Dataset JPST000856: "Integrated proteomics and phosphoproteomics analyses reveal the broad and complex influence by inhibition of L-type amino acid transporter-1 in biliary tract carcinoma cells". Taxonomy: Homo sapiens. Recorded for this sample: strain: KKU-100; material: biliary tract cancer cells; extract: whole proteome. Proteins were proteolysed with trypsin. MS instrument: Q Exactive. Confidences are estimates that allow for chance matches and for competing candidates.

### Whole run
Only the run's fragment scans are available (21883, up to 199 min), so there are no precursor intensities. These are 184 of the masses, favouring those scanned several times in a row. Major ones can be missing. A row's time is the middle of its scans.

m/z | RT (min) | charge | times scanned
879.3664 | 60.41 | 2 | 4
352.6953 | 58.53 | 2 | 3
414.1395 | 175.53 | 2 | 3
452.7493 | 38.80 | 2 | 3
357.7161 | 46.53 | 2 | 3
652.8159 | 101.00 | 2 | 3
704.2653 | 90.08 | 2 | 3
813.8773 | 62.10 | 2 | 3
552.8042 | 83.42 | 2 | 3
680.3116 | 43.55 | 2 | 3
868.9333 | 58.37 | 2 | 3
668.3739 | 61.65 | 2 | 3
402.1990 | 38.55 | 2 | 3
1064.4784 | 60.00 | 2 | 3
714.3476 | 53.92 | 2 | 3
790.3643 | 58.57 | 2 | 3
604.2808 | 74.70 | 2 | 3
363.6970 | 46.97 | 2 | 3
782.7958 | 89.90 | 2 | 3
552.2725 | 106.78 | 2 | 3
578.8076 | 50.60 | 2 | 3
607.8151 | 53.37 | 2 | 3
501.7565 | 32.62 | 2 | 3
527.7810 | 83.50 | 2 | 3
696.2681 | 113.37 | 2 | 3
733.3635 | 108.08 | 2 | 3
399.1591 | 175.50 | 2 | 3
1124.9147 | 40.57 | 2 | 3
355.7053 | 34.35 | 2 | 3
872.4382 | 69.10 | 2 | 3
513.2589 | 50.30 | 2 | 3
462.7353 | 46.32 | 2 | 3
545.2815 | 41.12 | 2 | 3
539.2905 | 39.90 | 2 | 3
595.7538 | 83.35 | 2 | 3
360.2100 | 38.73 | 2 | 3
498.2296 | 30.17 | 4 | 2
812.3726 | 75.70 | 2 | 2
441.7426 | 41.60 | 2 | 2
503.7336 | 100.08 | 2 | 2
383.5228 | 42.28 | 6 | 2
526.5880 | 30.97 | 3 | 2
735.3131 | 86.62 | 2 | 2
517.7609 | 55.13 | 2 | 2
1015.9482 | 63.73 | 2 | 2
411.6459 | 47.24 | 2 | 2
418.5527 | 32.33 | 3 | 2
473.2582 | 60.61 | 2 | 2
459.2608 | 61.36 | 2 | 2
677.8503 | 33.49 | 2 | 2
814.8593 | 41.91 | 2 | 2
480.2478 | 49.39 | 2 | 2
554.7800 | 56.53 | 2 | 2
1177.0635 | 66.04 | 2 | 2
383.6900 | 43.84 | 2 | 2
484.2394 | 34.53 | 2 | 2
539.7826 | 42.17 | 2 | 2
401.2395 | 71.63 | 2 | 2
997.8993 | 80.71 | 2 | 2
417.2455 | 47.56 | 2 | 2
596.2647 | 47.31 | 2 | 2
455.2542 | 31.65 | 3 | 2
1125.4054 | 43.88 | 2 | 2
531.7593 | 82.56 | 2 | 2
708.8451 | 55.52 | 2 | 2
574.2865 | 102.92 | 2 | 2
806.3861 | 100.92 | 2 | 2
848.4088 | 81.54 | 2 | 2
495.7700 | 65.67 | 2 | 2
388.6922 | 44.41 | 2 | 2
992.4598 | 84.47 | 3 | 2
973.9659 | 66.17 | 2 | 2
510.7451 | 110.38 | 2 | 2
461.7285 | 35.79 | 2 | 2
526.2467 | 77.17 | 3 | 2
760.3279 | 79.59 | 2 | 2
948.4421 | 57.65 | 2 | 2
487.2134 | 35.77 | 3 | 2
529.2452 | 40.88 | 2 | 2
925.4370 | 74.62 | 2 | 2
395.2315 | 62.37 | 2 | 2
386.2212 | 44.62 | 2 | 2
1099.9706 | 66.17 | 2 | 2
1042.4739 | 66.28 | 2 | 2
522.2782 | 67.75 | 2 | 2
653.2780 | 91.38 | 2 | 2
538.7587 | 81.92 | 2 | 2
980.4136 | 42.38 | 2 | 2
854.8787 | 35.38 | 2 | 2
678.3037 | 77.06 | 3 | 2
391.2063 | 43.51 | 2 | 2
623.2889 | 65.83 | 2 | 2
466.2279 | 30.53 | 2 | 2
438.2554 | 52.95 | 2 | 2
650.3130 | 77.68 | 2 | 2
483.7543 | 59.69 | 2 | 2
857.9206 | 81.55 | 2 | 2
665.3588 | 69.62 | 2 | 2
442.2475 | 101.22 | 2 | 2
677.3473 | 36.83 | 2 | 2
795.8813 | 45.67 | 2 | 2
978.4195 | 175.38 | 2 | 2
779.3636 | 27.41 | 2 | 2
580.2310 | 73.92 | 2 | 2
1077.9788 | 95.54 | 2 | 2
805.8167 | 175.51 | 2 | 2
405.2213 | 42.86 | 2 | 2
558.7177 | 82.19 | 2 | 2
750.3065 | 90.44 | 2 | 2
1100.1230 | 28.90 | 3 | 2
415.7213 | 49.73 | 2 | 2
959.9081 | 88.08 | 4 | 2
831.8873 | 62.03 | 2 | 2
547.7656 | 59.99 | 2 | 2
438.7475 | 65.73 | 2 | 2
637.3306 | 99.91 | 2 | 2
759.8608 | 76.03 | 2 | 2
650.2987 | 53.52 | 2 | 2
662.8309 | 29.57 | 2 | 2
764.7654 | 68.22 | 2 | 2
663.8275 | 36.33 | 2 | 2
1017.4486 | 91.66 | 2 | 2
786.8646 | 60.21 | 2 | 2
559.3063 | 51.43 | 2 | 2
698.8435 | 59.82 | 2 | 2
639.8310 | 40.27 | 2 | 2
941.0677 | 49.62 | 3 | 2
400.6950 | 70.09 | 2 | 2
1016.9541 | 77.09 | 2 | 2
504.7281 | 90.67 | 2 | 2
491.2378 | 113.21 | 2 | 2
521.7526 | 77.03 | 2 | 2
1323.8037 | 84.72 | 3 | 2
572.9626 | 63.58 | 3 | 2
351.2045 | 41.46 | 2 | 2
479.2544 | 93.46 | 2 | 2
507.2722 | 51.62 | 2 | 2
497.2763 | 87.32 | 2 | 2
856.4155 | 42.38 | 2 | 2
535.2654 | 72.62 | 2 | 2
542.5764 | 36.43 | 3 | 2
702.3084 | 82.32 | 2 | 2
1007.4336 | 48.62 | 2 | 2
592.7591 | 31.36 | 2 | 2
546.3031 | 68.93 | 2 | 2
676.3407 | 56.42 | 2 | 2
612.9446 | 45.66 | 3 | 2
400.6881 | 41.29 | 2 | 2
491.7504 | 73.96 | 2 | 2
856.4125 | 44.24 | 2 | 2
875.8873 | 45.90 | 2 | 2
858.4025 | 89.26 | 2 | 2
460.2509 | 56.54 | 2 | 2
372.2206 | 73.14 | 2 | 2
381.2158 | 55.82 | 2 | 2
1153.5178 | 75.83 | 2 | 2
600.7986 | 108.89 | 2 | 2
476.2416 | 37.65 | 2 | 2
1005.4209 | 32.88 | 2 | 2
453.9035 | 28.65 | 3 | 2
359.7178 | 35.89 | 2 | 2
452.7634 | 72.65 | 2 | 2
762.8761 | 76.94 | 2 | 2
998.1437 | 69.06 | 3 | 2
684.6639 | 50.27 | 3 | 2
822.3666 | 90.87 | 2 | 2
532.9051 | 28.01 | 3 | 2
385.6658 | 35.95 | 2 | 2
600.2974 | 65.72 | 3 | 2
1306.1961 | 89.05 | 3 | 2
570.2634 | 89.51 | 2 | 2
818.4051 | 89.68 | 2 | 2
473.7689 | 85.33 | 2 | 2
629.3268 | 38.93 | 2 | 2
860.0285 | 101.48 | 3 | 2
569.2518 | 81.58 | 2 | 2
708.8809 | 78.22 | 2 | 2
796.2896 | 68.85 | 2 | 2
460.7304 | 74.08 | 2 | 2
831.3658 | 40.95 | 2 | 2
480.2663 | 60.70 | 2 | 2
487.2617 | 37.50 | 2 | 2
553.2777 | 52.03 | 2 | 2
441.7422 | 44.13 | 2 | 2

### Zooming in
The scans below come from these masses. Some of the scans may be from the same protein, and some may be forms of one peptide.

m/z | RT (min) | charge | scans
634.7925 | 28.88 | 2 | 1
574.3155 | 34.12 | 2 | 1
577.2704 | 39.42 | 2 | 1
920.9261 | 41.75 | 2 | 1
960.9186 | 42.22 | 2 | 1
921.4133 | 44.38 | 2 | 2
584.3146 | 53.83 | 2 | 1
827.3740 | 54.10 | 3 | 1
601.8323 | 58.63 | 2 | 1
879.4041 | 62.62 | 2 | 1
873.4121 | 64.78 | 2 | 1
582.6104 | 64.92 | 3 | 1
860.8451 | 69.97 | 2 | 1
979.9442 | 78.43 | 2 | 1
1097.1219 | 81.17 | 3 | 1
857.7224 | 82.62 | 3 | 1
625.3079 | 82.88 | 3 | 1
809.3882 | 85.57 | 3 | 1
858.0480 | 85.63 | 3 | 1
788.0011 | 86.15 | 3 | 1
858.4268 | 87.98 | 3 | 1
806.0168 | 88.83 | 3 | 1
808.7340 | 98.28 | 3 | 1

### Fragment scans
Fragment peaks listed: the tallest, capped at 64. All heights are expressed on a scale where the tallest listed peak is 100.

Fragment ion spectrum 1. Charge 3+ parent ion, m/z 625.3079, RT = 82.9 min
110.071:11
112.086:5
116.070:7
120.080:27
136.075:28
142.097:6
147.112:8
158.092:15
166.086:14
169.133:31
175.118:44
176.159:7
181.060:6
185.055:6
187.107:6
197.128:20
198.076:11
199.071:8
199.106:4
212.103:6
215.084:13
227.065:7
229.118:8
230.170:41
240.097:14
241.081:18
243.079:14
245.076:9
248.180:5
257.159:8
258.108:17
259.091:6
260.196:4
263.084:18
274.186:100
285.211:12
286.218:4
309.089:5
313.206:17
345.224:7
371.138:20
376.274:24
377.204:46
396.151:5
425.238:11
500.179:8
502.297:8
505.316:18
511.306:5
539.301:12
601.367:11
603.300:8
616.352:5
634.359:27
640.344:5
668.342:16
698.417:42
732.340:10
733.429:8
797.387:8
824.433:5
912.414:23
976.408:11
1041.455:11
Assignments:
* 175.118 = y1
* 274.186 = y2
* 502.297 = y4
* 601.367 = y5
* 698.417 = y6
* 377.204 = b1
* 603.300 = b3
* 732.340 = b4
* 976.408 = b6
* 158.092 = y1-NH3
* 257.159 = y2-NH3
* 539.301 = b3-CH4SO
* 668.342 = b4-CH4SO
* 797.387 = b5-CH4SO
* 912.414 = b6-CH4SO
* 1041.455 = b7-CH4SO
* 425.238 = internal PVLD
* 112.086 = immonium R-NH3
* 230.170 = cleaved tag
Shortlist:
* (tmt)-M(ox)PEEEDEAPVLDVR (confidence 99%)
Protein: REST corepressor 1 (RCOR1, Q9UKL0)

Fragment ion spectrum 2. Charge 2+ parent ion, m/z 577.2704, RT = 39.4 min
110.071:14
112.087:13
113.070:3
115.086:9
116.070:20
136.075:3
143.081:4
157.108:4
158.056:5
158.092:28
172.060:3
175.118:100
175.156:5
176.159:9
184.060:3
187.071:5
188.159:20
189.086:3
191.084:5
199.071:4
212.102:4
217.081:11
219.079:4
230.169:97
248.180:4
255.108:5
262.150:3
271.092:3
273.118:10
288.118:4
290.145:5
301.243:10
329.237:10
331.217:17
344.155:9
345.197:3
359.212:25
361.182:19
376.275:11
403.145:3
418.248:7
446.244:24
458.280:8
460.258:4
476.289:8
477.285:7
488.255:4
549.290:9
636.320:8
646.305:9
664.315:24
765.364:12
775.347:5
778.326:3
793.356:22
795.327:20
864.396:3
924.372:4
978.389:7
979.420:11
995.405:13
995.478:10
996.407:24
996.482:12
Assignments:
* 175.118 = y1
* 290.145 = y2
* 361.182 = y3
* 795.327 = y7
* 359.212 = b1
* 446.244 = b2
* 664.315 = b4
* 793.356 = b5
* 864.396 = b6
* 979.420 = b7
* 157.108 = y1-H2O
* 158.092 = y1-NH3
* 273.118 = y2-NH3
* 344.155 = y3-NH3
* 646.305 = b4-H2O
* 775.347 = b5-H2O
* 331.217 = a1
* 418.248 = a2
* 549.290 = a3
* 636.320 = a4
* 765.364 = a5
* 187.071 = internal AD
* 189.086 = internal SE-CO
* 191.084 = internal SM-CO
* 199.071 = internal SE-H2O
* 217.081 = internal SE
* 219.079 = internal SM
* 288.118 = internal SEA
* 403.145 = internal SEAD
* 112.087 = immonium R-NH3
* 230.169 = cleaved tag
Shortlist:
* (tmt)-ESMSEADR (confidence 99%)
Protein: Histone-lysine N-methyltransferase EHMT1 (EHMT1, Q9H9B1)

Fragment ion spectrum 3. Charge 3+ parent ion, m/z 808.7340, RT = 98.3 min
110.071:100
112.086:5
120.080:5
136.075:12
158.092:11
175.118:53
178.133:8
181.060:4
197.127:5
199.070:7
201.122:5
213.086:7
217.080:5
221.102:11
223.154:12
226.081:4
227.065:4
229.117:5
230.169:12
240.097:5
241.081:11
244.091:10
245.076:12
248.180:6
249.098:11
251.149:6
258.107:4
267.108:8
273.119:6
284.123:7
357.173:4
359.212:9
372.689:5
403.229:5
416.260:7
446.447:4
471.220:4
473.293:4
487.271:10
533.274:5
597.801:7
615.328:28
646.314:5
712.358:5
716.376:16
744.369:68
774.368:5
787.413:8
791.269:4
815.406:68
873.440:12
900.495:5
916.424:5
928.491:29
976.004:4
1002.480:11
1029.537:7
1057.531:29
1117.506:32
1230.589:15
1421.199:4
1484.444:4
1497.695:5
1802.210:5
Assignments:
* 175.118 = y1
* 403.229 = y3
* 646.314 = y5
* 774.368 = y6
* 873.440 = y7
* 1002.480 = y8
* 1117.506 = y9
* 1230.589 = y10
* 359.212 = b1
* 487.271 = b2
* 615.328 = b3
* 744.369 = b4
* 815.406 = b5
* 928.491 = b6
* 1057.531 = b7
* 597.801 = b8^2
* 158.092 = y1-NH3
* 273.119 = y2-NH3
* 716.376 = a4
* 787.413 = a5
* 900.495 = a6
* 1029.537 = a7
* 201.122 = internal ID-CO
* 217.080 = internal DE-CO
* 223.154 = internal HI-CO
* 226.081 = internal NE-H2O
* 227.065 = internal DE-H2O
* 229.117 = internal ID
* 240.097 = internal QE-H2O
* 244.091 = internal NE
* 245.076 = internal DE
* 249.098 = internal EH-H2O
* 251.149 = internal HI
* 258.107 = internal QE
* 267.108 = internal EH
* 357.173 = internal EVQ
* 471.220 = internal EVQN
* 110.071 = immonium H
* 112.086 = immonium R-NH3
* 230.169 = cleaved tag
Shortlist:
* (tmt)-EQQEAIEHIDEVQNEIDR (confidence 99%)
Protein: Protein SET (SET, Q01105) (or a close relative)

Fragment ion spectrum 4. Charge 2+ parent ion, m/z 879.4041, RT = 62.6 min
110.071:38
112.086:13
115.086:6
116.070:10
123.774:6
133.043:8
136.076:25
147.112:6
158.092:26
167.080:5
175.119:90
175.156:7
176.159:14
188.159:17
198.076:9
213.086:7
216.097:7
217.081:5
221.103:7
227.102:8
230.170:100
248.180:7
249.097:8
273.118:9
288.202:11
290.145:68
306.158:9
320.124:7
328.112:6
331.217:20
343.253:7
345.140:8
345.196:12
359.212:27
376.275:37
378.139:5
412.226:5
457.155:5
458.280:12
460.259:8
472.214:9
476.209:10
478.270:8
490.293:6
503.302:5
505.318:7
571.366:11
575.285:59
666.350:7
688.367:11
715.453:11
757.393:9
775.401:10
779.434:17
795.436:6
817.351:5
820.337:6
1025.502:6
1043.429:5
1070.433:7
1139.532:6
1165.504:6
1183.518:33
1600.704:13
Assignments:
* 175.119 = y1
* 290.145 = y2
* 476.209 = y4
* 820.337 = y7
* 1070.433 = y9
* 1183.518 = y10
* 359.212 = b1
* 460.259 = b2
* 575.285 = b3
* 688.367 = b4
* 775.401 = b5
* 1025.502 = b7
* 158.092 = y1-NH3
* 273.118 = y2-NH3
* 1165.504 = y10-H2O
* 757.393 = b5-H2O
* 331.217 = a1
* 216.097 = internal SQ
* 217.081 = internal TN(deam)
* 345.140 = internal SQE
* 112.086 = immonium R-NH3
* 136.076 = immonium Y
* 230.170 = cleaved tag
Shortlist:
* (tmt)-ETN(deam)ISYSQEADDR (confidence 99%)
Protein: Alkyldihydroxyacetonephosphate synthase, peroxisomal (AGPS, O00116)

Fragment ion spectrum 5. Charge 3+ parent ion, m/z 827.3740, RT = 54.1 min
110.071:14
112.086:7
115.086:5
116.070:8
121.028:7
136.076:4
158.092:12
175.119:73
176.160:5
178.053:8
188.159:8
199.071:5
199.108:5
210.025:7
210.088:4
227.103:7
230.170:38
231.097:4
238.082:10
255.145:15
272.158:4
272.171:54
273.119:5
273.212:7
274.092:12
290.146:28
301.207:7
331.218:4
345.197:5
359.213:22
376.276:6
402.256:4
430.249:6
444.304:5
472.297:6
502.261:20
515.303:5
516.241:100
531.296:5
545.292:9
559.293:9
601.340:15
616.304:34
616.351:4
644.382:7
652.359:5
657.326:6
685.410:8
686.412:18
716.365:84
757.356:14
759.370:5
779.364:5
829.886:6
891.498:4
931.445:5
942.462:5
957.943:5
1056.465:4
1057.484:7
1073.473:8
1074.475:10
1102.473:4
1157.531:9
Assignments:
* 175.119 = y1
* 272.171 = y2
* 502.261 = y4
* 716.365 = y6
* 931.445 = y9
* 1157.531 = y11
* 657.326 = y12^2
* 779.364 = y14^2
* 829.886 = y15^2
* 301.207 = b1
* 430.249 = b2
* 559.293 = b3
* 158.092 = y1-NH3
* 255.145 = y2-NH3
* 757.356 = b5-CH4SO
* 1102.473 = b8-CH4SO
* 273.212 = a1
* 402.256 = a2
* 531.296 = a3
* 112.086 = immonium R-NH3
* 230.170 = cleaved tag
Shortlist:
* (tmt)-AEEM(ox)DTEDRPEASGVDTEPR at M+1 (confidence 99%)
Protein: EH domain-binding protein 1-like protein 1 (EHBP1L1, Q8N3D4)

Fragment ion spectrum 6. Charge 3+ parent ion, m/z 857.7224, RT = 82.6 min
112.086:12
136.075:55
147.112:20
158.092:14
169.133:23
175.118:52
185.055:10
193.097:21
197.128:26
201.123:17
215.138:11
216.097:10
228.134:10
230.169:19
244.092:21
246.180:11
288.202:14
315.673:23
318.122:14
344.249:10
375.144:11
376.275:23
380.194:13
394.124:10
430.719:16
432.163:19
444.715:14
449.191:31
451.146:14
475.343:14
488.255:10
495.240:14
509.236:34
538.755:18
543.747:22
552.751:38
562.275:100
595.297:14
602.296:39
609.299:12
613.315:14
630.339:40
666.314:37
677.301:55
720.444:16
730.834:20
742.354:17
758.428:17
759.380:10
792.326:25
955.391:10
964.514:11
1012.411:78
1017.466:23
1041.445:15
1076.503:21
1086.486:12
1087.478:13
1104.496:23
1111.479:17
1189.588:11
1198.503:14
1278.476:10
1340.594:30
Assignments:
* 175.118 = y1
* 449.191 = y4
* 562.275 = y5
* 677.301 = y6
* 792.326 = y7
* 955.391 = y8
* 1012.411 = y9
* 1111.479 = y10
* 630.339 = b3
* 315.673 = b3^2
* 759.380 = b4
* 380.194 = b4^2
* 444.715 = b5^2
* 1017.466 = b6
* 509.236 = b6^2
* 1104.496 = b7
* 552.751 = b7^2
* 609.299 = b8^2
* 666.314 = b9^2
* 730.834 = b10^2
* 158.092 = y1-NH3
* 318.122 = y2-NH3
* 375.144 = y3-NH3
* 432.163 = y4-NH3
* 613.315 = b3-NH3
* 742.354 = b4-NH3
* 1086.486 = b7-H2O
* 1087.478 = b7-NH3
* 543.747 = b7-H2O^2
* 1076.503 = a7
* 201.123 = internal SL
* 216.097 = internal NE-CO
* 228.134 = internal LN
* 244.092 = internal NE
* 394.124 = internal YDD
* 451.146 = internal GYDD
* 112.086 = immonium R-NH3
* 136.075 = immonium Y
* 230.169 = cleaved tag
Shortlist:
* (tmt)-REDEEESLNEVGYDDIGGC(cam)R (confidence 99%)
Protein: Transitional endoplasmic reticulum ATPase (VCP, P55072)

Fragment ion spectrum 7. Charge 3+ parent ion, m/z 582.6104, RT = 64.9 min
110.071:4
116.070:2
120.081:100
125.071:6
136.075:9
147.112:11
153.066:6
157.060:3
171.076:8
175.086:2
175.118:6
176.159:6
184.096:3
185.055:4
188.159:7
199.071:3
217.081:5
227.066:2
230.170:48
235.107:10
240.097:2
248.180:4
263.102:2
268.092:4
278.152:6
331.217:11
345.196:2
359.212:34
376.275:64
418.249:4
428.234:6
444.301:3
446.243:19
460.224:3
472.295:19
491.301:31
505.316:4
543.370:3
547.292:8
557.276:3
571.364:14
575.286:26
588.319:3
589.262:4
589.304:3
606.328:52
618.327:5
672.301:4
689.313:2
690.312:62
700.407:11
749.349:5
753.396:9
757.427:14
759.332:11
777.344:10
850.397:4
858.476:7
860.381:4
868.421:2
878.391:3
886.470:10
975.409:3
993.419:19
Assignments:
* 376.275 = y1
* 491.301 = y2
* 606.328 = y3
* 753.396 = y4
* 868.421 = y5
* 359.212 = b1
* 446.243 = b2
* 575.286 = b3
* 690.312 = b4
* 777.344 = b5
* 878.391 = b6
* 993.419 = b7
* 588.319 = y3-H2O
* 589.304 = y3-NH3
* 428.234 = b2-H2O
* 557.276 = b3-H2O
* 672.301 = b4-H2O
* 759.332 = b5-H2O
* 860.381 = b6-H2O
* 975.409 = b7-H2O
* 331.217 = a1
* 418.249 = a2
* 547.292 = a3
* 749.349 = a5
* 850.397 = a6
* 199.071 = internal SE-H2O
* 217.081 = internal SE
* 235.107 = internal DF-CO
* 263.102 = internal DF
* 120.081 = immonium F
* 230.170 = cleaved tag
Shortlist:
* (tmt)-ESEDSTDFN(deam)DK(tmt) (confidence 99%)
Protein: Small ribosomal subunit protein uS2m (MRPS2, Q9Y399)

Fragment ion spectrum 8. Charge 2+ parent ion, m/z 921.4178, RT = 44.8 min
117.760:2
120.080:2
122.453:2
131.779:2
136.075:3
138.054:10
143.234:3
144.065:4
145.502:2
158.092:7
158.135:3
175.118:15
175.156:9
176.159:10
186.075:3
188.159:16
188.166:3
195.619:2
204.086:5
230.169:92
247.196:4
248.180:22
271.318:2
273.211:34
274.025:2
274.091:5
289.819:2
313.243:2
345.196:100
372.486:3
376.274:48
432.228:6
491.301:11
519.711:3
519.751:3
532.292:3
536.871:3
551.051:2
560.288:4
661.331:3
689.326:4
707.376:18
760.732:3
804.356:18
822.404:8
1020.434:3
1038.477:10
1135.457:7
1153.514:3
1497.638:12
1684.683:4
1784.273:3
Assignments:
* 376.274 = y1
* 491.301 = y2
* 707.376 = y4
* 822.404 = y5
* 1038.477 = y7
* 1153.514 = y8
* 1497.638 = y11
* 345.196 = b1
* 432.228 = b2
* 560.288 = b3
* 689.326 = b4
* 804.356 = b5
* 1020.434 = b7
* 1135.457 = b8
* 532.292 = a3
* 661.331 = a4
* 230.169 = cleaved tag
Shortlist:
* (tmt)-N(deam)SQEDSEDSEDK(tmt) (confidence 99%)
Protein: Nuclear ubiquitous casein and cyclin-dependent kinase substrate 1 (NUCKS1, Q9H1E3)

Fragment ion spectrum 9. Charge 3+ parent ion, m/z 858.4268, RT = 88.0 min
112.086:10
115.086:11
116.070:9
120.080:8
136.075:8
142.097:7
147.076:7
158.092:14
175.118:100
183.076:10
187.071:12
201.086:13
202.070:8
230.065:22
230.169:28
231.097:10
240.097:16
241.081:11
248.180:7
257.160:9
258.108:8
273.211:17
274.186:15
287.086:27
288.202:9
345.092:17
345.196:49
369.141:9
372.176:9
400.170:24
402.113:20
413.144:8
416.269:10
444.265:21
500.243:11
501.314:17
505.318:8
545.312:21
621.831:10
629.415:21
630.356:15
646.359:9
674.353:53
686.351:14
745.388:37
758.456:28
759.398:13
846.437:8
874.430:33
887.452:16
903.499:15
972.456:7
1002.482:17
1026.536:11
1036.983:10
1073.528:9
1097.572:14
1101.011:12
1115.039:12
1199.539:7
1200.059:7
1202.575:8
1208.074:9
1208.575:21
Assignments:
* 175.118 = y1
* 274.186 = y2
* 501.314 = y4
* 630.356 = y5
* 759.398 = y6
* 887.452 = y7
* 621.831 = y10^2
* 686.351 = y11^2
* 1115.039 = y19^2
* 345.196 = b1
* 444.265 = b2
* 545.312 = b3
* 674.353 = b4
* 745.388 = b5
* 874.430 = b6
* 1002.482 = b7
* 1073.528 = b8
* 1202.575 = b9
* 972.456 = b15^2
* 1036.983 = b16^2
* 1101.011 = b17^2
* 158.092 = y1-NH3
* 257.160 = y2-NH3
* 1026.536 = y8-NH3
* 1097.572 = y9-NH3
* 416.269 = a2
* 646.359 = a4
* 846.437 = a6
* 183.076 = internal EA-H2O
* 201.086 = internal EA
* 231.097 = internal TE
* 240.097 = internal EQ-H2O
* 258.108 = internal EQ
* 112.086 = immonium R-NH3
* 230.169 = cleaved tag
Shortlist:
* (tmt)-DVTEAEQAEEQARQEEQVVR (confidence 99%)
Protein: Transducin beta-like protein 3 (TBL3, Q12788)

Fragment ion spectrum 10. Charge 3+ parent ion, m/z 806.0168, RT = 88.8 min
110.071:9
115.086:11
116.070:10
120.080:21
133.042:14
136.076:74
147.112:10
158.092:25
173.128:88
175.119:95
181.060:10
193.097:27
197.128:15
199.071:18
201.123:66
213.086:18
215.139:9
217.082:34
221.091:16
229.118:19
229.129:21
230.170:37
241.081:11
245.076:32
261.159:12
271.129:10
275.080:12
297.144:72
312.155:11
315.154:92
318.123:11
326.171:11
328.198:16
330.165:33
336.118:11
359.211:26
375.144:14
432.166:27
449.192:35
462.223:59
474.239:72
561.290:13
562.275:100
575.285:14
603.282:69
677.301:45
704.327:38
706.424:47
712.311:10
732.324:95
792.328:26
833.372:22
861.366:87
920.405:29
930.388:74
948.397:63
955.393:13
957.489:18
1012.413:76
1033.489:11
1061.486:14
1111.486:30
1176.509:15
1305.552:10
Compared with scan 6, this peptide measures about 155.12 Da lighter. Recurring here: scan 6's y1, y4, y5, y6, y7, y8, y9 and y10.
Assignments:
* 175.119 = y1
* 449.192 = y4
* 562.275 = y5
* 677.301 = y6
* 792.328 = y7
* 955.393 = y8
* 1012.413 = y9
* 1111.486 = y10
* 359.211 = b1
* 474.239 = b2
* 603.282 = b3
* 732.324 = b4
* 861.366 = b5
* 948.397 = b6
* 1061.486 = b7
* 1176.509 = b8
* 1305.552 = b9
* 158.092 = y1-NH3
* 318.123 = y2-NH3
* 375.144 = y3-NH3
* 432.166 = y4-NH3
* 930.388 = b6-H2O
* 575.285 = a3
* 704.327 = a4
* 833.372 = a5
* 920.405 = a6
* 1033.489 = a7
* 173.128 = internal SL-CO
* 193.097 = internal GY-CO
* 199.071 = internal ES-H2O
* 201.123 = internal SL
* 217.082 = internal ES
* 221.091 = internal GY
* 229.118 = internal LN(deam)
* 245.076 = internal DE
* 275.080 = internal GGC(cam)
* 312.155 = internal ESL-H2O
* 330.165 = internal ESL
* 336.118 = internal GYD
* 133.042 = immonium C(cam)
* 136.076 = immonium Y
* 230.170 = cleaved tag
Shortlist:
* (tmt)-EDEEESLN(deam)EVGYDDIGGC(cam)R (confidence 98%)
Protein: Transitional endoplasmic reticulum ATPase (VCP, P55072)

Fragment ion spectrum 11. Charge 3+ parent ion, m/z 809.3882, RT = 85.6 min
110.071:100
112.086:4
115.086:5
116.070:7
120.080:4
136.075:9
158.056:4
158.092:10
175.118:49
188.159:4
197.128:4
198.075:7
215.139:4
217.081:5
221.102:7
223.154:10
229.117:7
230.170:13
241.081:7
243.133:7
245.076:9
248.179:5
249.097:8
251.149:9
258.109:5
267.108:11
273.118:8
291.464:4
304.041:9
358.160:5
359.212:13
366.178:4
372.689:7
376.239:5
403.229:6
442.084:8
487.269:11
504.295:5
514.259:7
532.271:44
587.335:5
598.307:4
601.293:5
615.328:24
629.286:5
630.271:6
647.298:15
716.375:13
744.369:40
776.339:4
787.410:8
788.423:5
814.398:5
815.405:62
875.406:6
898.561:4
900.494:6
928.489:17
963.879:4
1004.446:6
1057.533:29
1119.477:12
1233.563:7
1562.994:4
Against scan 3, this peptide measures about 1.96 Da heavier. Recurring here: scan 3's b2, b3, b4, b5, b6, b7, y1 and y3. Shifted by that mass: scan 3's y6 to 776.339, y7 to 875.406, y8 to 1004.446, y9 to 1119.477.
Assignments:
* 175.118 = y1
* 403.229 = y3
* 532.271 = y4
* 647.298 = y5
* 776.339 = y6
* 875.406 = y7
* 1004.446 = y8
* 1119.477 = y9
* 359.212 = b1
* 487.269 = b2
* 615.328 = b3
* 744.369 = b4
* 815.405 = b5
* 928.489 = b6
* 1057.533 = b7
* 158.092 = y1-NH3
* 273.118 = y2-NH3
* 514.259 = y4-H2O
* 629.286 = y5-H2O
* 630.271 = y5-NH3
* 598.307 = b3-NH3
* 587.335 = a3
* 716.375 = a4
* 787.410 = a5
* 900.494 = a6
* 215.139 = internal IE-CO
* 217.081 = internal DE-CO
* 223.154 = internal HI-CO
* 229.117 = internal ID
* 243.133 = internal IE
* 245.076 = internal DE
* 249.097 = internal EH-H2O
* 251.149 = internal HI
* 258.109 = internal QE
* 267.108 = internal EH
* 358.160 = internal IDE
* 366.178 = internal HID
* 110.071 = immonium H
* 112.086 = immonium R-NH3
* 230.170 = cleaved tag
Shortlist:
* (tmt)-EQQEAIEHIDEVQ(deam)N(deam)EIDR (confidence 99%)
Protein: Protein SET (SET, Q01105) (or a close relative)

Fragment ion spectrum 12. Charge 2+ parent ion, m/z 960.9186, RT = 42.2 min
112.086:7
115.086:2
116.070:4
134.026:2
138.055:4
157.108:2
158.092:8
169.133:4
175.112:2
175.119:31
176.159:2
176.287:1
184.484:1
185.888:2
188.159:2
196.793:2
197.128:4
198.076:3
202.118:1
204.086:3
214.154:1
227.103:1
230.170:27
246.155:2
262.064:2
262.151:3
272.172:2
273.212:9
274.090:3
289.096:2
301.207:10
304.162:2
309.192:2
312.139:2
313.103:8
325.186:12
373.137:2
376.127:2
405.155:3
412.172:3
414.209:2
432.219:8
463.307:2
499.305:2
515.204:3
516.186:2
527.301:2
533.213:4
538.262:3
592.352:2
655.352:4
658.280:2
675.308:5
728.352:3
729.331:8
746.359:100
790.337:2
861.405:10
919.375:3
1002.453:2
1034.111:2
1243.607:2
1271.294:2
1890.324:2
Assignments:
* 175.119 = y1
* 304.162 = y2
* 432.219 = y3
* 675.308 = y5
* 790.337 = y6
* 919.375 = y7
* 301.207 = b1
* 527.301 = b3
* 1002.453 = b8
* 157.108 = y1-H2O
* 158.092 = y1-NH3
* 414.209 = y3-H2O
* 658.280 = y5-NH3
* 273.212 = a1
* 499.305 = a3
* 373.137 = internal EDQ
* 112.086 = immonium R-NH3
* 230.170 = cleaved tag
Shortlist:
* (tmt)-APESDTGDEDQDQER (confidence 99%)
Protein: Band 4.1-like protein 1 (EPB41L1, Q9H4G0)

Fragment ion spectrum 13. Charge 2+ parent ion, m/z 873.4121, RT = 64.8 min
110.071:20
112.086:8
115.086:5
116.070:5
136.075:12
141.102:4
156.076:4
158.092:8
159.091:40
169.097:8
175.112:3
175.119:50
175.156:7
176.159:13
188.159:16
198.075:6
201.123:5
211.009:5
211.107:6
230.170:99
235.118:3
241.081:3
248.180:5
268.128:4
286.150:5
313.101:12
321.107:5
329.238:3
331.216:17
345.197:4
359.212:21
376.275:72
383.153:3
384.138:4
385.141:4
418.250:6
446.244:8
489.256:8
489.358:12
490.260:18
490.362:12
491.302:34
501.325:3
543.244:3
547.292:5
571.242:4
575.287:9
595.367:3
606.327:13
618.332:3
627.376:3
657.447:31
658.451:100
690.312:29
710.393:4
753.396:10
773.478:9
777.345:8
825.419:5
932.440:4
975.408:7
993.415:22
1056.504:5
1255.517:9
The same neutral mass as scan 7, at another charge and at about the same time. Shared peaks include scan 7's b3, b4, b5, b7, y1, y2, y3 and y4.
Assignments:
* 376.275 = y1
* 491.302 = y2
* 606.327 = y3
* 753.396 = y4
* 1056.504 = y7
* 359.212 = b1
* 446.244 = b2
* 575.287 = b3
* 690.312 = b4
* 777.345 = b5
* 993.415 = b7
* 1255.517 = b9
* 975.408 = b7-H2O
* 331.216 = a1
* 418.250 = a2
* 547.292 = a3
* 230.170 = cleaved tag
Shortlist:
* (tmt)-ESEDSTDFN(deam)DK(tmt) (confidence 99%)
Protein: Small ribosomal subunit protein uS2m (MRPS2, Q9Y399)

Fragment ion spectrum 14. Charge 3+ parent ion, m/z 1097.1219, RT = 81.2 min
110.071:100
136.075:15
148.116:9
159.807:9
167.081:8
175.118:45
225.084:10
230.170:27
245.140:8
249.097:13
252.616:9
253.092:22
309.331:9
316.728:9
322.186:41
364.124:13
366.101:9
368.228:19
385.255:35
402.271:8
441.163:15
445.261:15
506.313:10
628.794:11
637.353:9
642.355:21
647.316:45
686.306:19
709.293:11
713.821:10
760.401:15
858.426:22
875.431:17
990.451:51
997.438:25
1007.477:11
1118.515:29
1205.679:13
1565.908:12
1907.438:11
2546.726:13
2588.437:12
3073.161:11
Assignments:
* 175.118 = y1
* 385.255 = y3
* 642.355 = y5
* 858.426 = y7
* 445.261 = b2
* 647.316 = b4
* 760.401 = b5
* 875.431 = b6
* 990.451 = b7
* 1118.515 = b8
* 368.228 = y3-NH3
* 253.092 = internal HD
* 110.071 = immonium H
* 136.075 = immonium Y
* 230.170 = cleaved tag
Shortlist:
* (tmt)-SQSDLDDQHDY(ph)DSVASDEDTDQEPLR (confidence 45%)
* (tmt)-SQSDLDDQHDYDSVAS(ph)DEDTDQEPLR (confidence 25%)
* (tmt)-SQSDLDDQHDYDS(ph)VASDEDTDQEPLR (confidence 20%)
Protein: ARF GTPase-activating protein GIT1 (GIT1, Q9Y2X7)

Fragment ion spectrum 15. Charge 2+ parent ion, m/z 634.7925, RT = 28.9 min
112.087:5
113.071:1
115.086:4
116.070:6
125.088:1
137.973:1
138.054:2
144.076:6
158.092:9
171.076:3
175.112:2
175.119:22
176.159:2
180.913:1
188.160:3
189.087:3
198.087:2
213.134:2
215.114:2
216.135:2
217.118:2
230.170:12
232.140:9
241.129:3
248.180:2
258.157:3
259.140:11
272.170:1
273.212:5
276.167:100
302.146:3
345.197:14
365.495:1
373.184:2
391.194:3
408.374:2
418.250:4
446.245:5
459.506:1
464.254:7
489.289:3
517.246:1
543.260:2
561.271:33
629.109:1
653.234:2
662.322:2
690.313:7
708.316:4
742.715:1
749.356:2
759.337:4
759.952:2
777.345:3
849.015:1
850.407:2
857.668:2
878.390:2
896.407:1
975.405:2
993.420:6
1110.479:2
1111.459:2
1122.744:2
Assignments:
* 175.119 = y1
* 276.167 = y2
* 391.194 = y3
* 708.316 = y6
* 345.197 = b1
* 446.245 = b2
* 561.271 = b3
* 690.313 = b4
* 777.345 = b5
* 878.390 = b6
* 993.420 = b7
* 158.092 = y1-NH3
* 258.157 = y2-H2O
* 259.140 = y2-NH3
* 373.184 = y3-H2O
* 543.260 = b3-H2O
* 759.337 = b5-H2O
* 975.405 = b7-H2O
* 418.250 = a2
* 662.322 = a4
* 749.356 = a5
* 171.076 = internal ST-H2O
* 189.087 = internal ST
* 112.087 = immonium R-NH3
* 230.170 = cleaved tag
Shortlist:
* (tmt)-DTN(deam)ESTN(deam)TR (confidence 99%)
Protein: Transmembrane emp24 domain-containing protein 10 (TMED10, P49755)

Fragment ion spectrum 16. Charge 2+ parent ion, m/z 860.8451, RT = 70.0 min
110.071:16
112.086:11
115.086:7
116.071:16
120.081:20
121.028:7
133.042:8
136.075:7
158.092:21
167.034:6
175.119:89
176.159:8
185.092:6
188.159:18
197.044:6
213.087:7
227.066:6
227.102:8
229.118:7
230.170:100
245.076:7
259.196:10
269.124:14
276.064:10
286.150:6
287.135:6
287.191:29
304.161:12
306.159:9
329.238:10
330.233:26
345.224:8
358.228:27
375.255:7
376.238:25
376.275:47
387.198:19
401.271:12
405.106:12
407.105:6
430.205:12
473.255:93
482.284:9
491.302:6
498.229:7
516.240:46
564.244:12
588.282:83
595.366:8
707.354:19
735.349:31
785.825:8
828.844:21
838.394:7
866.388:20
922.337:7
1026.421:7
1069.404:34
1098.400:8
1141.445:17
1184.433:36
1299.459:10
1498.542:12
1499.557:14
Assignments:
* 175.119 = y1
* 304.161 = y2
* 287.191 = b1
* 358.228 = b2
* 473.255 = b3
* 588.282 = b4
* 735.349 = b5
* 866.388 = b6
* 1026.421 = b7
* 1141.445 = b8
* 158.092 = y1-NH3
* 286.150 = y2-H2O
* 287.135 = y2-NH3
* 387.198 = y3-CH4SO
* 516.240 = y4-CH4SO
* 922.337 = y7-CH4SO
* 1069.404 = y8-CH4SO
* 1184.433 = y9-CH4SO
* 1299.459 = y10-CH4SO
* 259.196 = a1
* 330.233 = a2
* 707.354 = a5
* 838.394 = a6
* 828.844 = parent-CH4SO^2
* 227.066 = internal DE-H2O
* 245.076 = internal DE
* 276.064 = internal C(cam)D
* 405.106 = internal C(cam)DE
* 407.105 = internal MC(cam)D
* 112.086 = immonium R-NH3
* 120.081 = immonium F
* 133.042 = immonium C(cam)
* 230.170 = cleaved tag
Shortlist:
* (tmt)-GAN(deam)DFMC(cam)DEM(ox)ER (confidence 95%)
Protein: T-complex protein 1 subunit alpha (TCP1, P17987)

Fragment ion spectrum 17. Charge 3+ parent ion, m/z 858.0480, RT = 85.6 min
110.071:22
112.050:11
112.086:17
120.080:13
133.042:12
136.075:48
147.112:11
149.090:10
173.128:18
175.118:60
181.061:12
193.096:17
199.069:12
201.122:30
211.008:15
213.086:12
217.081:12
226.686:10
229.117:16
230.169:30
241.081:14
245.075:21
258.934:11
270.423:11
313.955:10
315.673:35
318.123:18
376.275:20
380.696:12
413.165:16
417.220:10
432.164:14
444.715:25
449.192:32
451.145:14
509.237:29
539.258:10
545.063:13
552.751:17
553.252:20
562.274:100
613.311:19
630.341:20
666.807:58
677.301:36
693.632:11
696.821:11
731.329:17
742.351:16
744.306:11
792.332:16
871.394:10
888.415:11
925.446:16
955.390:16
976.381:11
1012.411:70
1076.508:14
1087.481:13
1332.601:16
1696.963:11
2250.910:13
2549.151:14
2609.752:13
Against scan 6, the neutral mass is about 0.98 Da heavier. Recurring here: that scan's b7^2, y1, y4, y5, y6, y7, y8 and y9. Moved by the same mass, divided by the ion's charge: that scan's b9^2 to 666.807, b10^2 to 731.329.
Assignments:
* 175.118 = y1
* 449.192 = y4
* 562.274 = y5
* 677.301 = y6
* 792.332 = y7
* 955.390 = y8
* 1012.411 = y9
* 630.341 = b3
* 315.673 = b3^2
* 888.415 = b5
* 444.715 = b5^2
* 509.237 = b6^2
* 552.751 = b7^2
* 1332.601 = b9
* 666.807 = b9^2
* 731.329 = b10^2
* 318.123 = y2-NH3
* 432.164 = y4-NH3
* 613.311 = b3-NH3
* 742.351 = b4-NH3
* 871.394 = b5-NH3
* 173.128 = internal SL-CO
* 199.069 = internal ES-H2O
* 201.122 = internal SL
* 217.081 = internal ES
* 229.117 = internal LN(deam)
* 245.075 = internal ED
* 451.145 = internal GYDD
* 112.086 = immonium R-NH3
* 133.042 = immonium C(cam)
* 136.075 = immonium Y
* 230.169 = cleaved tag
* 553.252 = b7^2 M+1
Shortlist:
* (tmt)-REDEEESLN(deam)EVGYDDIGGC(cam)R (confidence 90%)
Protein: Transitional endoplasmic reticulum ATPase (VCP, P55072)

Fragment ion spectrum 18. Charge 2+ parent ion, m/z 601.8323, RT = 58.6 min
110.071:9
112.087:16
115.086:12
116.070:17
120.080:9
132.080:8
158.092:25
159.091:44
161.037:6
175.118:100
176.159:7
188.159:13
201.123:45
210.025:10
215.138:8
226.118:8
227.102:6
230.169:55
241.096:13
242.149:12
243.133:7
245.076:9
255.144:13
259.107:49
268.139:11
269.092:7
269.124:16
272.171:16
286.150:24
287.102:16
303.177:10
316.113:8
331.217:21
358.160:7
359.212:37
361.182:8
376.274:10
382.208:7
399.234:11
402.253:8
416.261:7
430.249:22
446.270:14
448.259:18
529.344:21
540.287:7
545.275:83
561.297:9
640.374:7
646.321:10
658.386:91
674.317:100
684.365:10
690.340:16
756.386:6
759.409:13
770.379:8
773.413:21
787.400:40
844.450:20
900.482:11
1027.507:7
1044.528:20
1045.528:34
Assignments:
* 175.118 = y1
* 303.177 = y2
* 416.261 = y3
* 529.344 = y4
* 658.386 = y5
* 773.413 = y6
* 844.450 = y7
* 359.212 = b1
* 430.249 = b2
* 545.275 = b3
* 674.317 = b4
* 787.400 = b5
* 900.482 = b6
* 158.092 = y1-NH3
* 286.150 = y2-NH3
* 399.234 = y3-NH3
* 640.374 = y5-H2O
* 756.386 = y6-NH3
* 770.379 = b5-NH3
* 331.217 = a1
* 402.253 = a2
* 646.321 = a4
* 759.409 = a5
* 215.138 = internal EI-CO
* 242.149 = internal LQ
* 243.133 = internal EI
* 245.076 = internal N(deam)E
* 316.113 = internal AN(deam)E
* 358.160 = internal N(deam)EI
* 112.087 = immonium R-NH3
* 230.169 = cleaved tag
Shortlist:
* (tmt)-EAN(deam)EILQR (confidence 99%)
Protein: Inosine-5'-monophosphate dehydrogenase 1 (IMPDH1, P20839) (or a close relative)

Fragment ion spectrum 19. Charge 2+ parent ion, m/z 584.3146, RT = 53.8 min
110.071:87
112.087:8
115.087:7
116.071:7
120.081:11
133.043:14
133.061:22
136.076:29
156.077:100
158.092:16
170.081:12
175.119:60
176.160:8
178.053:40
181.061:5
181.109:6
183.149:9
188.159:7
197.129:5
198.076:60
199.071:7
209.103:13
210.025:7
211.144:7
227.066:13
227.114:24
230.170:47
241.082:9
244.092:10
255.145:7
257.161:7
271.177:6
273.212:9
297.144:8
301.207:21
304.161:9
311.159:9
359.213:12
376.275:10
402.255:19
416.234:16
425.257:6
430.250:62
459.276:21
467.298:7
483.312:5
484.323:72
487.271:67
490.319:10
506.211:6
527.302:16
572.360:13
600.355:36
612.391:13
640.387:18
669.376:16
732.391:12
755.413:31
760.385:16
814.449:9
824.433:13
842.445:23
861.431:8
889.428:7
Assignments:
* 156.077 = y1
* 227.114 = y2
* 301.207 = b1
* 430.250 = b2
* 527.302 = b3
* 640.387 = b4
* 755.413 = b5
* 842.445 = b6
* 209.103 = y2-H2O
* 824.433 = b6-H2O
* 273.212 = a1
* 402.255 = a2
* 612.391 = a4
* 814.449 = a6
* 110.071 = immonium H
* 230.170 = cleaved tag
Shortlist:
* (tmt)-AEPLN(deam)SVAH (confidence 99%)
Protein: U6 snRNA-associated Sm-like protein LSm8 (LSM8, O95777)

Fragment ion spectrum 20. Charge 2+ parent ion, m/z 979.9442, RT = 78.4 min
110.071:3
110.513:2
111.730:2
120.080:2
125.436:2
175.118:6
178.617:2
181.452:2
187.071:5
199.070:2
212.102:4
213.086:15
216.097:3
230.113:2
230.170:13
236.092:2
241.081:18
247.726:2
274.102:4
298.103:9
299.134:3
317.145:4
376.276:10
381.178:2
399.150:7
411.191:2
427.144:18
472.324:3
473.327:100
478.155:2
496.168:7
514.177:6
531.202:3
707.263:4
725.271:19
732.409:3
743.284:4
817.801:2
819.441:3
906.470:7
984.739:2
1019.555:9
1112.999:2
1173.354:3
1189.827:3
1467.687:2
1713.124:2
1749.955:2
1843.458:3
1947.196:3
Assignments:
* 376.276 = y1
* 473.327 = y2
* 732.409 = y5
* 819.441 = y6
* 906.470 = y7
* 1019.555 = y8
* 241.081 = b2-H3PO4
* 298.103 = b3-H3PO4
* 427.144 = b4-H3PO4
* 514.177 = b5-H3PO4
* 743.284 = b7-H3PO4
* 187.071 = internal EG
* 212.102 = internal QT-H2O
* 213.086 = internal DP
* 216.097 = internal SQ
* 230.113 = internal QT
* 274.102 = internal GES
* 299.134 = internal SQT-H2O
* 317.145 = internal SQT
* 230.170 = cleaved tag
Shortlist:
* (ac)-S(ph)EGESQTVLSSGSDPK(tmt) (confidence 98%)
Protein: Nuclear receptor-binding protein (NRBP1, Q9UHY1)

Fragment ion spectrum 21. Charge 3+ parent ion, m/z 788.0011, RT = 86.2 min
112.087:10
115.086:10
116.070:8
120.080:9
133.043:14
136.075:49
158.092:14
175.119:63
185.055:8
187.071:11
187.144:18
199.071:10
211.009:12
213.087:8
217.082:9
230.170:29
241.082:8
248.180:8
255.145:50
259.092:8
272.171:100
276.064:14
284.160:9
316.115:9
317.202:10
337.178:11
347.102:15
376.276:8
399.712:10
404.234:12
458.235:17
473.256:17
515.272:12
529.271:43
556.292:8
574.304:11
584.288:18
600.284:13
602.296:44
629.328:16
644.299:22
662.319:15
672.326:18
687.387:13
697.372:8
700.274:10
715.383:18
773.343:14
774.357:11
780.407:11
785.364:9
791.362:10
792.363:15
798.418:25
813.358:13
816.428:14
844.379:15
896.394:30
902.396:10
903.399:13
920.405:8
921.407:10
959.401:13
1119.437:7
Assignments:
* 175.119 = y1
* 272.171 = y2
* 458.235 = y4
* 529.271 = y5
* 644.299 = y6
* 773.343 = y7
* 844.379 = y8
* 959.401 = y9
* 1119.437 = y10
* 896.394 = y16^2
* 317.202 = b1
* 404.234 = b2
* 700.274 = b4
* 813.358 = b5
* 158.092 = y1-NH3
* 255.145 = y2-NH3
* 473.256 = b3-H3PO4
* 602.296 = b4-H3PO4
* 715.383 = b5-H3PO4
* 816.428 = b6-H3PO4
* 785.364 = a5
* 187.071 = internal DA
* 199.071 = internal SE-H2O
* 217.082 = internal SE
* 276.064 = internal C(cam)D
* 316.115 = internal DAE
* 347.102 = internal C(cam)DA
* 112.087 = immonium R-NH3
* 133.043 = immonium C(cam)
* 230.170 = cleaved tag
Shortlist:
* (tmt)-SSS(ph)EITLSEC(cam)DAEDAGEPR (confidence 95%)
Protein: Signal-induced proliferation-associated 1-like protein 3 (SIPA1L3, O60292)

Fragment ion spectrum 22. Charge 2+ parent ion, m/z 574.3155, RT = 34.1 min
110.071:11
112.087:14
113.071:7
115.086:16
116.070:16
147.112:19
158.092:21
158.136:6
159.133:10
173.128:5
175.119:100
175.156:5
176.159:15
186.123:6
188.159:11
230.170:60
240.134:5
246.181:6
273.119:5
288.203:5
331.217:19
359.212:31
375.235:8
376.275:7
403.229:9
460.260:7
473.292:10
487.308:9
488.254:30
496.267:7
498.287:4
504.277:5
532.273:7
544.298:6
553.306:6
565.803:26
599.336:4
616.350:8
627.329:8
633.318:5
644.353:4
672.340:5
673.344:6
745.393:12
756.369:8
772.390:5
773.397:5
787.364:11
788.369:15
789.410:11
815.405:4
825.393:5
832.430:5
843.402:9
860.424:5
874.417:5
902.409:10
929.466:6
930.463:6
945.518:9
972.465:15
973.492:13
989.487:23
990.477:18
Assignments:
* 175.119 = y1
* 288.203 = y2
* 375.235 = y3
* 504.277 = y4
* 633.318 = y5
* 359.212 = b1
* 644.353 = b3
* 773.397 = b4
* 860.424 = b5
* 158.092 = y1-NH3
* 772.390 = y6-NH3
* 498.287 = b2-NH3
* 627.329 = b3-NH3
* 756.369 = b4-NH3
* 843.402 = b5-NH3
* 331.217 = a1
* 832.430 = a5
* 565.803 = parent-NH3^2
* 112.087 = immonium R-NH3
* 230.170 = cleaved tag
Shortlist:
* (tmt)-EREESLR (confidence 99%)
Protein: NF-kappa-B-activating protein (NKAP, Q8N5F7) (or a close relative)

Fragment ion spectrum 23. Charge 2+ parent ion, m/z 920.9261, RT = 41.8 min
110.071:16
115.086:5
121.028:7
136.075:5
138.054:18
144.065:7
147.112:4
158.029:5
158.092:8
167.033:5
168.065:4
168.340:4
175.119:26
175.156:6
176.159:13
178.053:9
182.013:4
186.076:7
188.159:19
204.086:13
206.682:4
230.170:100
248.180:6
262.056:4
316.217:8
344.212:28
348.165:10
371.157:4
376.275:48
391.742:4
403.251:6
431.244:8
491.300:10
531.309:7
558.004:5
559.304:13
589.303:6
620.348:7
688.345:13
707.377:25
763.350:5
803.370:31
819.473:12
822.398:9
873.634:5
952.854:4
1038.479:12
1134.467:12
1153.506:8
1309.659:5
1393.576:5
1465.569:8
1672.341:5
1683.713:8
Against scan 8, this peptide measures about 0.98 Da lighter. The peaks in common include scan 8's y1, y2, y4, y5, y7 and y8. Shifted by that mass: that scan's b1 to 344.212, b2 to 431.244, b3 to 559.304, b4 to 688.345, b5 to 803.370.
Assignments:
* 376.275 = y1
* 491.300 = y2
* 620.348 = y3
* 707.377 = y4
* 822.398 = y5
* 1038.479 = y7
* 1153.506 = y8
* 344.212 = b1
* 431.244 = b2
* 559.304 = b3
* 688.345 = b4
* 803.370 = b5
* 1134.467 = b8
* 1465.569 = b11
* 1393.576 = y10-NH3
* 316.217 = a1
* 403.251 = a2
* 531.309 = a3
* 230.170 = cleaved tag
Shortlist:
* (tmt)-NSQEDSEDSEDK(tmt) (confidence 99%)
Protein: Nuclear ubiquitous casein and cyclin-dependent kinase substrate 1 (NUCKS1, Q9H1E3)

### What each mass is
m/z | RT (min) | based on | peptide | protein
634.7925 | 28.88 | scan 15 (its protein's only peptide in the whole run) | (tmt)-DTN(deam)ESTN(deam)TR | TMED10 (rests on one peptide)
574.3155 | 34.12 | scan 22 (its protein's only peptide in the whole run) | (tmt)-EREESLR | NKAP (or a close relative) (rests on one peptide)
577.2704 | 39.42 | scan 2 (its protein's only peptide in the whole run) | (tmt)-ESMSEADR | EHMT1 (rests on one peptide)
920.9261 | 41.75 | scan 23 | (tmt)-NSQEDSEDSEDK(tmt) | NUCKS1
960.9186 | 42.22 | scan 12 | (tmt)-APESDTGDEDQDQER | EPB41L1
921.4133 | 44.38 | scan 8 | (tmt)-N(deam)SQEDSEDSEDK(tmt) | NUCKS1
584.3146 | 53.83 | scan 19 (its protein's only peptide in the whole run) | (tmt)-AEPLN(deam)SVAH | LSM8 (rests on one peptide)
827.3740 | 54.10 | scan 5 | (tmt)-AEEM(ox)DTEDRPEASGVDTEPR at M+1 | EHBP1L1
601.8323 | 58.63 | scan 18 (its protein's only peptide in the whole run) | (tmt)-EAN(deam)EILQR | IMPDH1 (or a close relative) (rests on one peptide)
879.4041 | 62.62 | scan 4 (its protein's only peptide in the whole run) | (tmt)-ETN(deam)ISYSQEADDR | AGPS (rests on one peptide)
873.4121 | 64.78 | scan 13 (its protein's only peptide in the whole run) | (tmt)-ESEDSTDFN(deam)DK(tmt) | MRPS2 (rests on one peptide)
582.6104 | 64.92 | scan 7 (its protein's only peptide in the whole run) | (tmt)-ESEDSTDFN(deam)DK(tmt) | MRPS2 (rests on one peptide)
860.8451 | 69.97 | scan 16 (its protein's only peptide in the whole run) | (tmt)-GAN(deam)DFMC(cam)DEM(ox)ER | TCP1 (rests on one peptide)
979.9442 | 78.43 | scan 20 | (ac)-S(ph)EGESQTVLSSGSDPK(tmt) | NRBP1
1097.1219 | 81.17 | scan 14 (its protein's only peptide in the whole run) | (tmt)-SQSDLDDQHDY(ph)DSVASDEDTDQEPLR (site uncertain) | GIT1 (rests on one peptide)
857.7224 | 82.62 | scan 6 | (tmt)-REDEEESLNEVGYDDIGGC(cam)R | VCP
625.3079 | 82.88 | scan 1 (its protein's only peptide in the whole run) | (tmt)-M(ox)PEEEDEAPVLDVR | RCOR1 (rests on one peptide)
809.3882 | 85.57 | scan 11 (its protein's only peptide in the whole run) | (tmt)-EQQEAIEHIDEVQ(deam)N(deam)EIDR | SET (or a close relative) (rests on one peptide)
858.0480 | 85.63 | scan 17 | (tmt)-REDEEESLN(deam)EVGYDDIGGC(cam)R | VCP
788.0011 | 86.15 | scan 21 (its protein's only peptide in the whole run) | (tmt)-SSS(ph)EITLSEC(cam)DAEDAGEPR | SIPA1L3 (rests on one peptide)
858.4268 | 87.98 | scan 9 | (tmt)-DVTEAEQAEEQARQEEQVVR | TBL3
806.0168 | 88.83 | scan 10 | (tmt)-EDEEESLN(deam)EVGYDDIGGC(cam)R | VCP
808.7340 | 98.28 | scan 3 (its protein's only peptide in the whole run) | (tmt)-EQQEAIEHIDEVQNEIDR | SET (or a close relative) (rests on one peptide)

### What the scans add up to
- Scans 6, 10 and 17: 2 peptides of Transitional endoplasmic reticulum ATPase (VCP, P55072). These scans cover residues 191-210 of its 806 residues.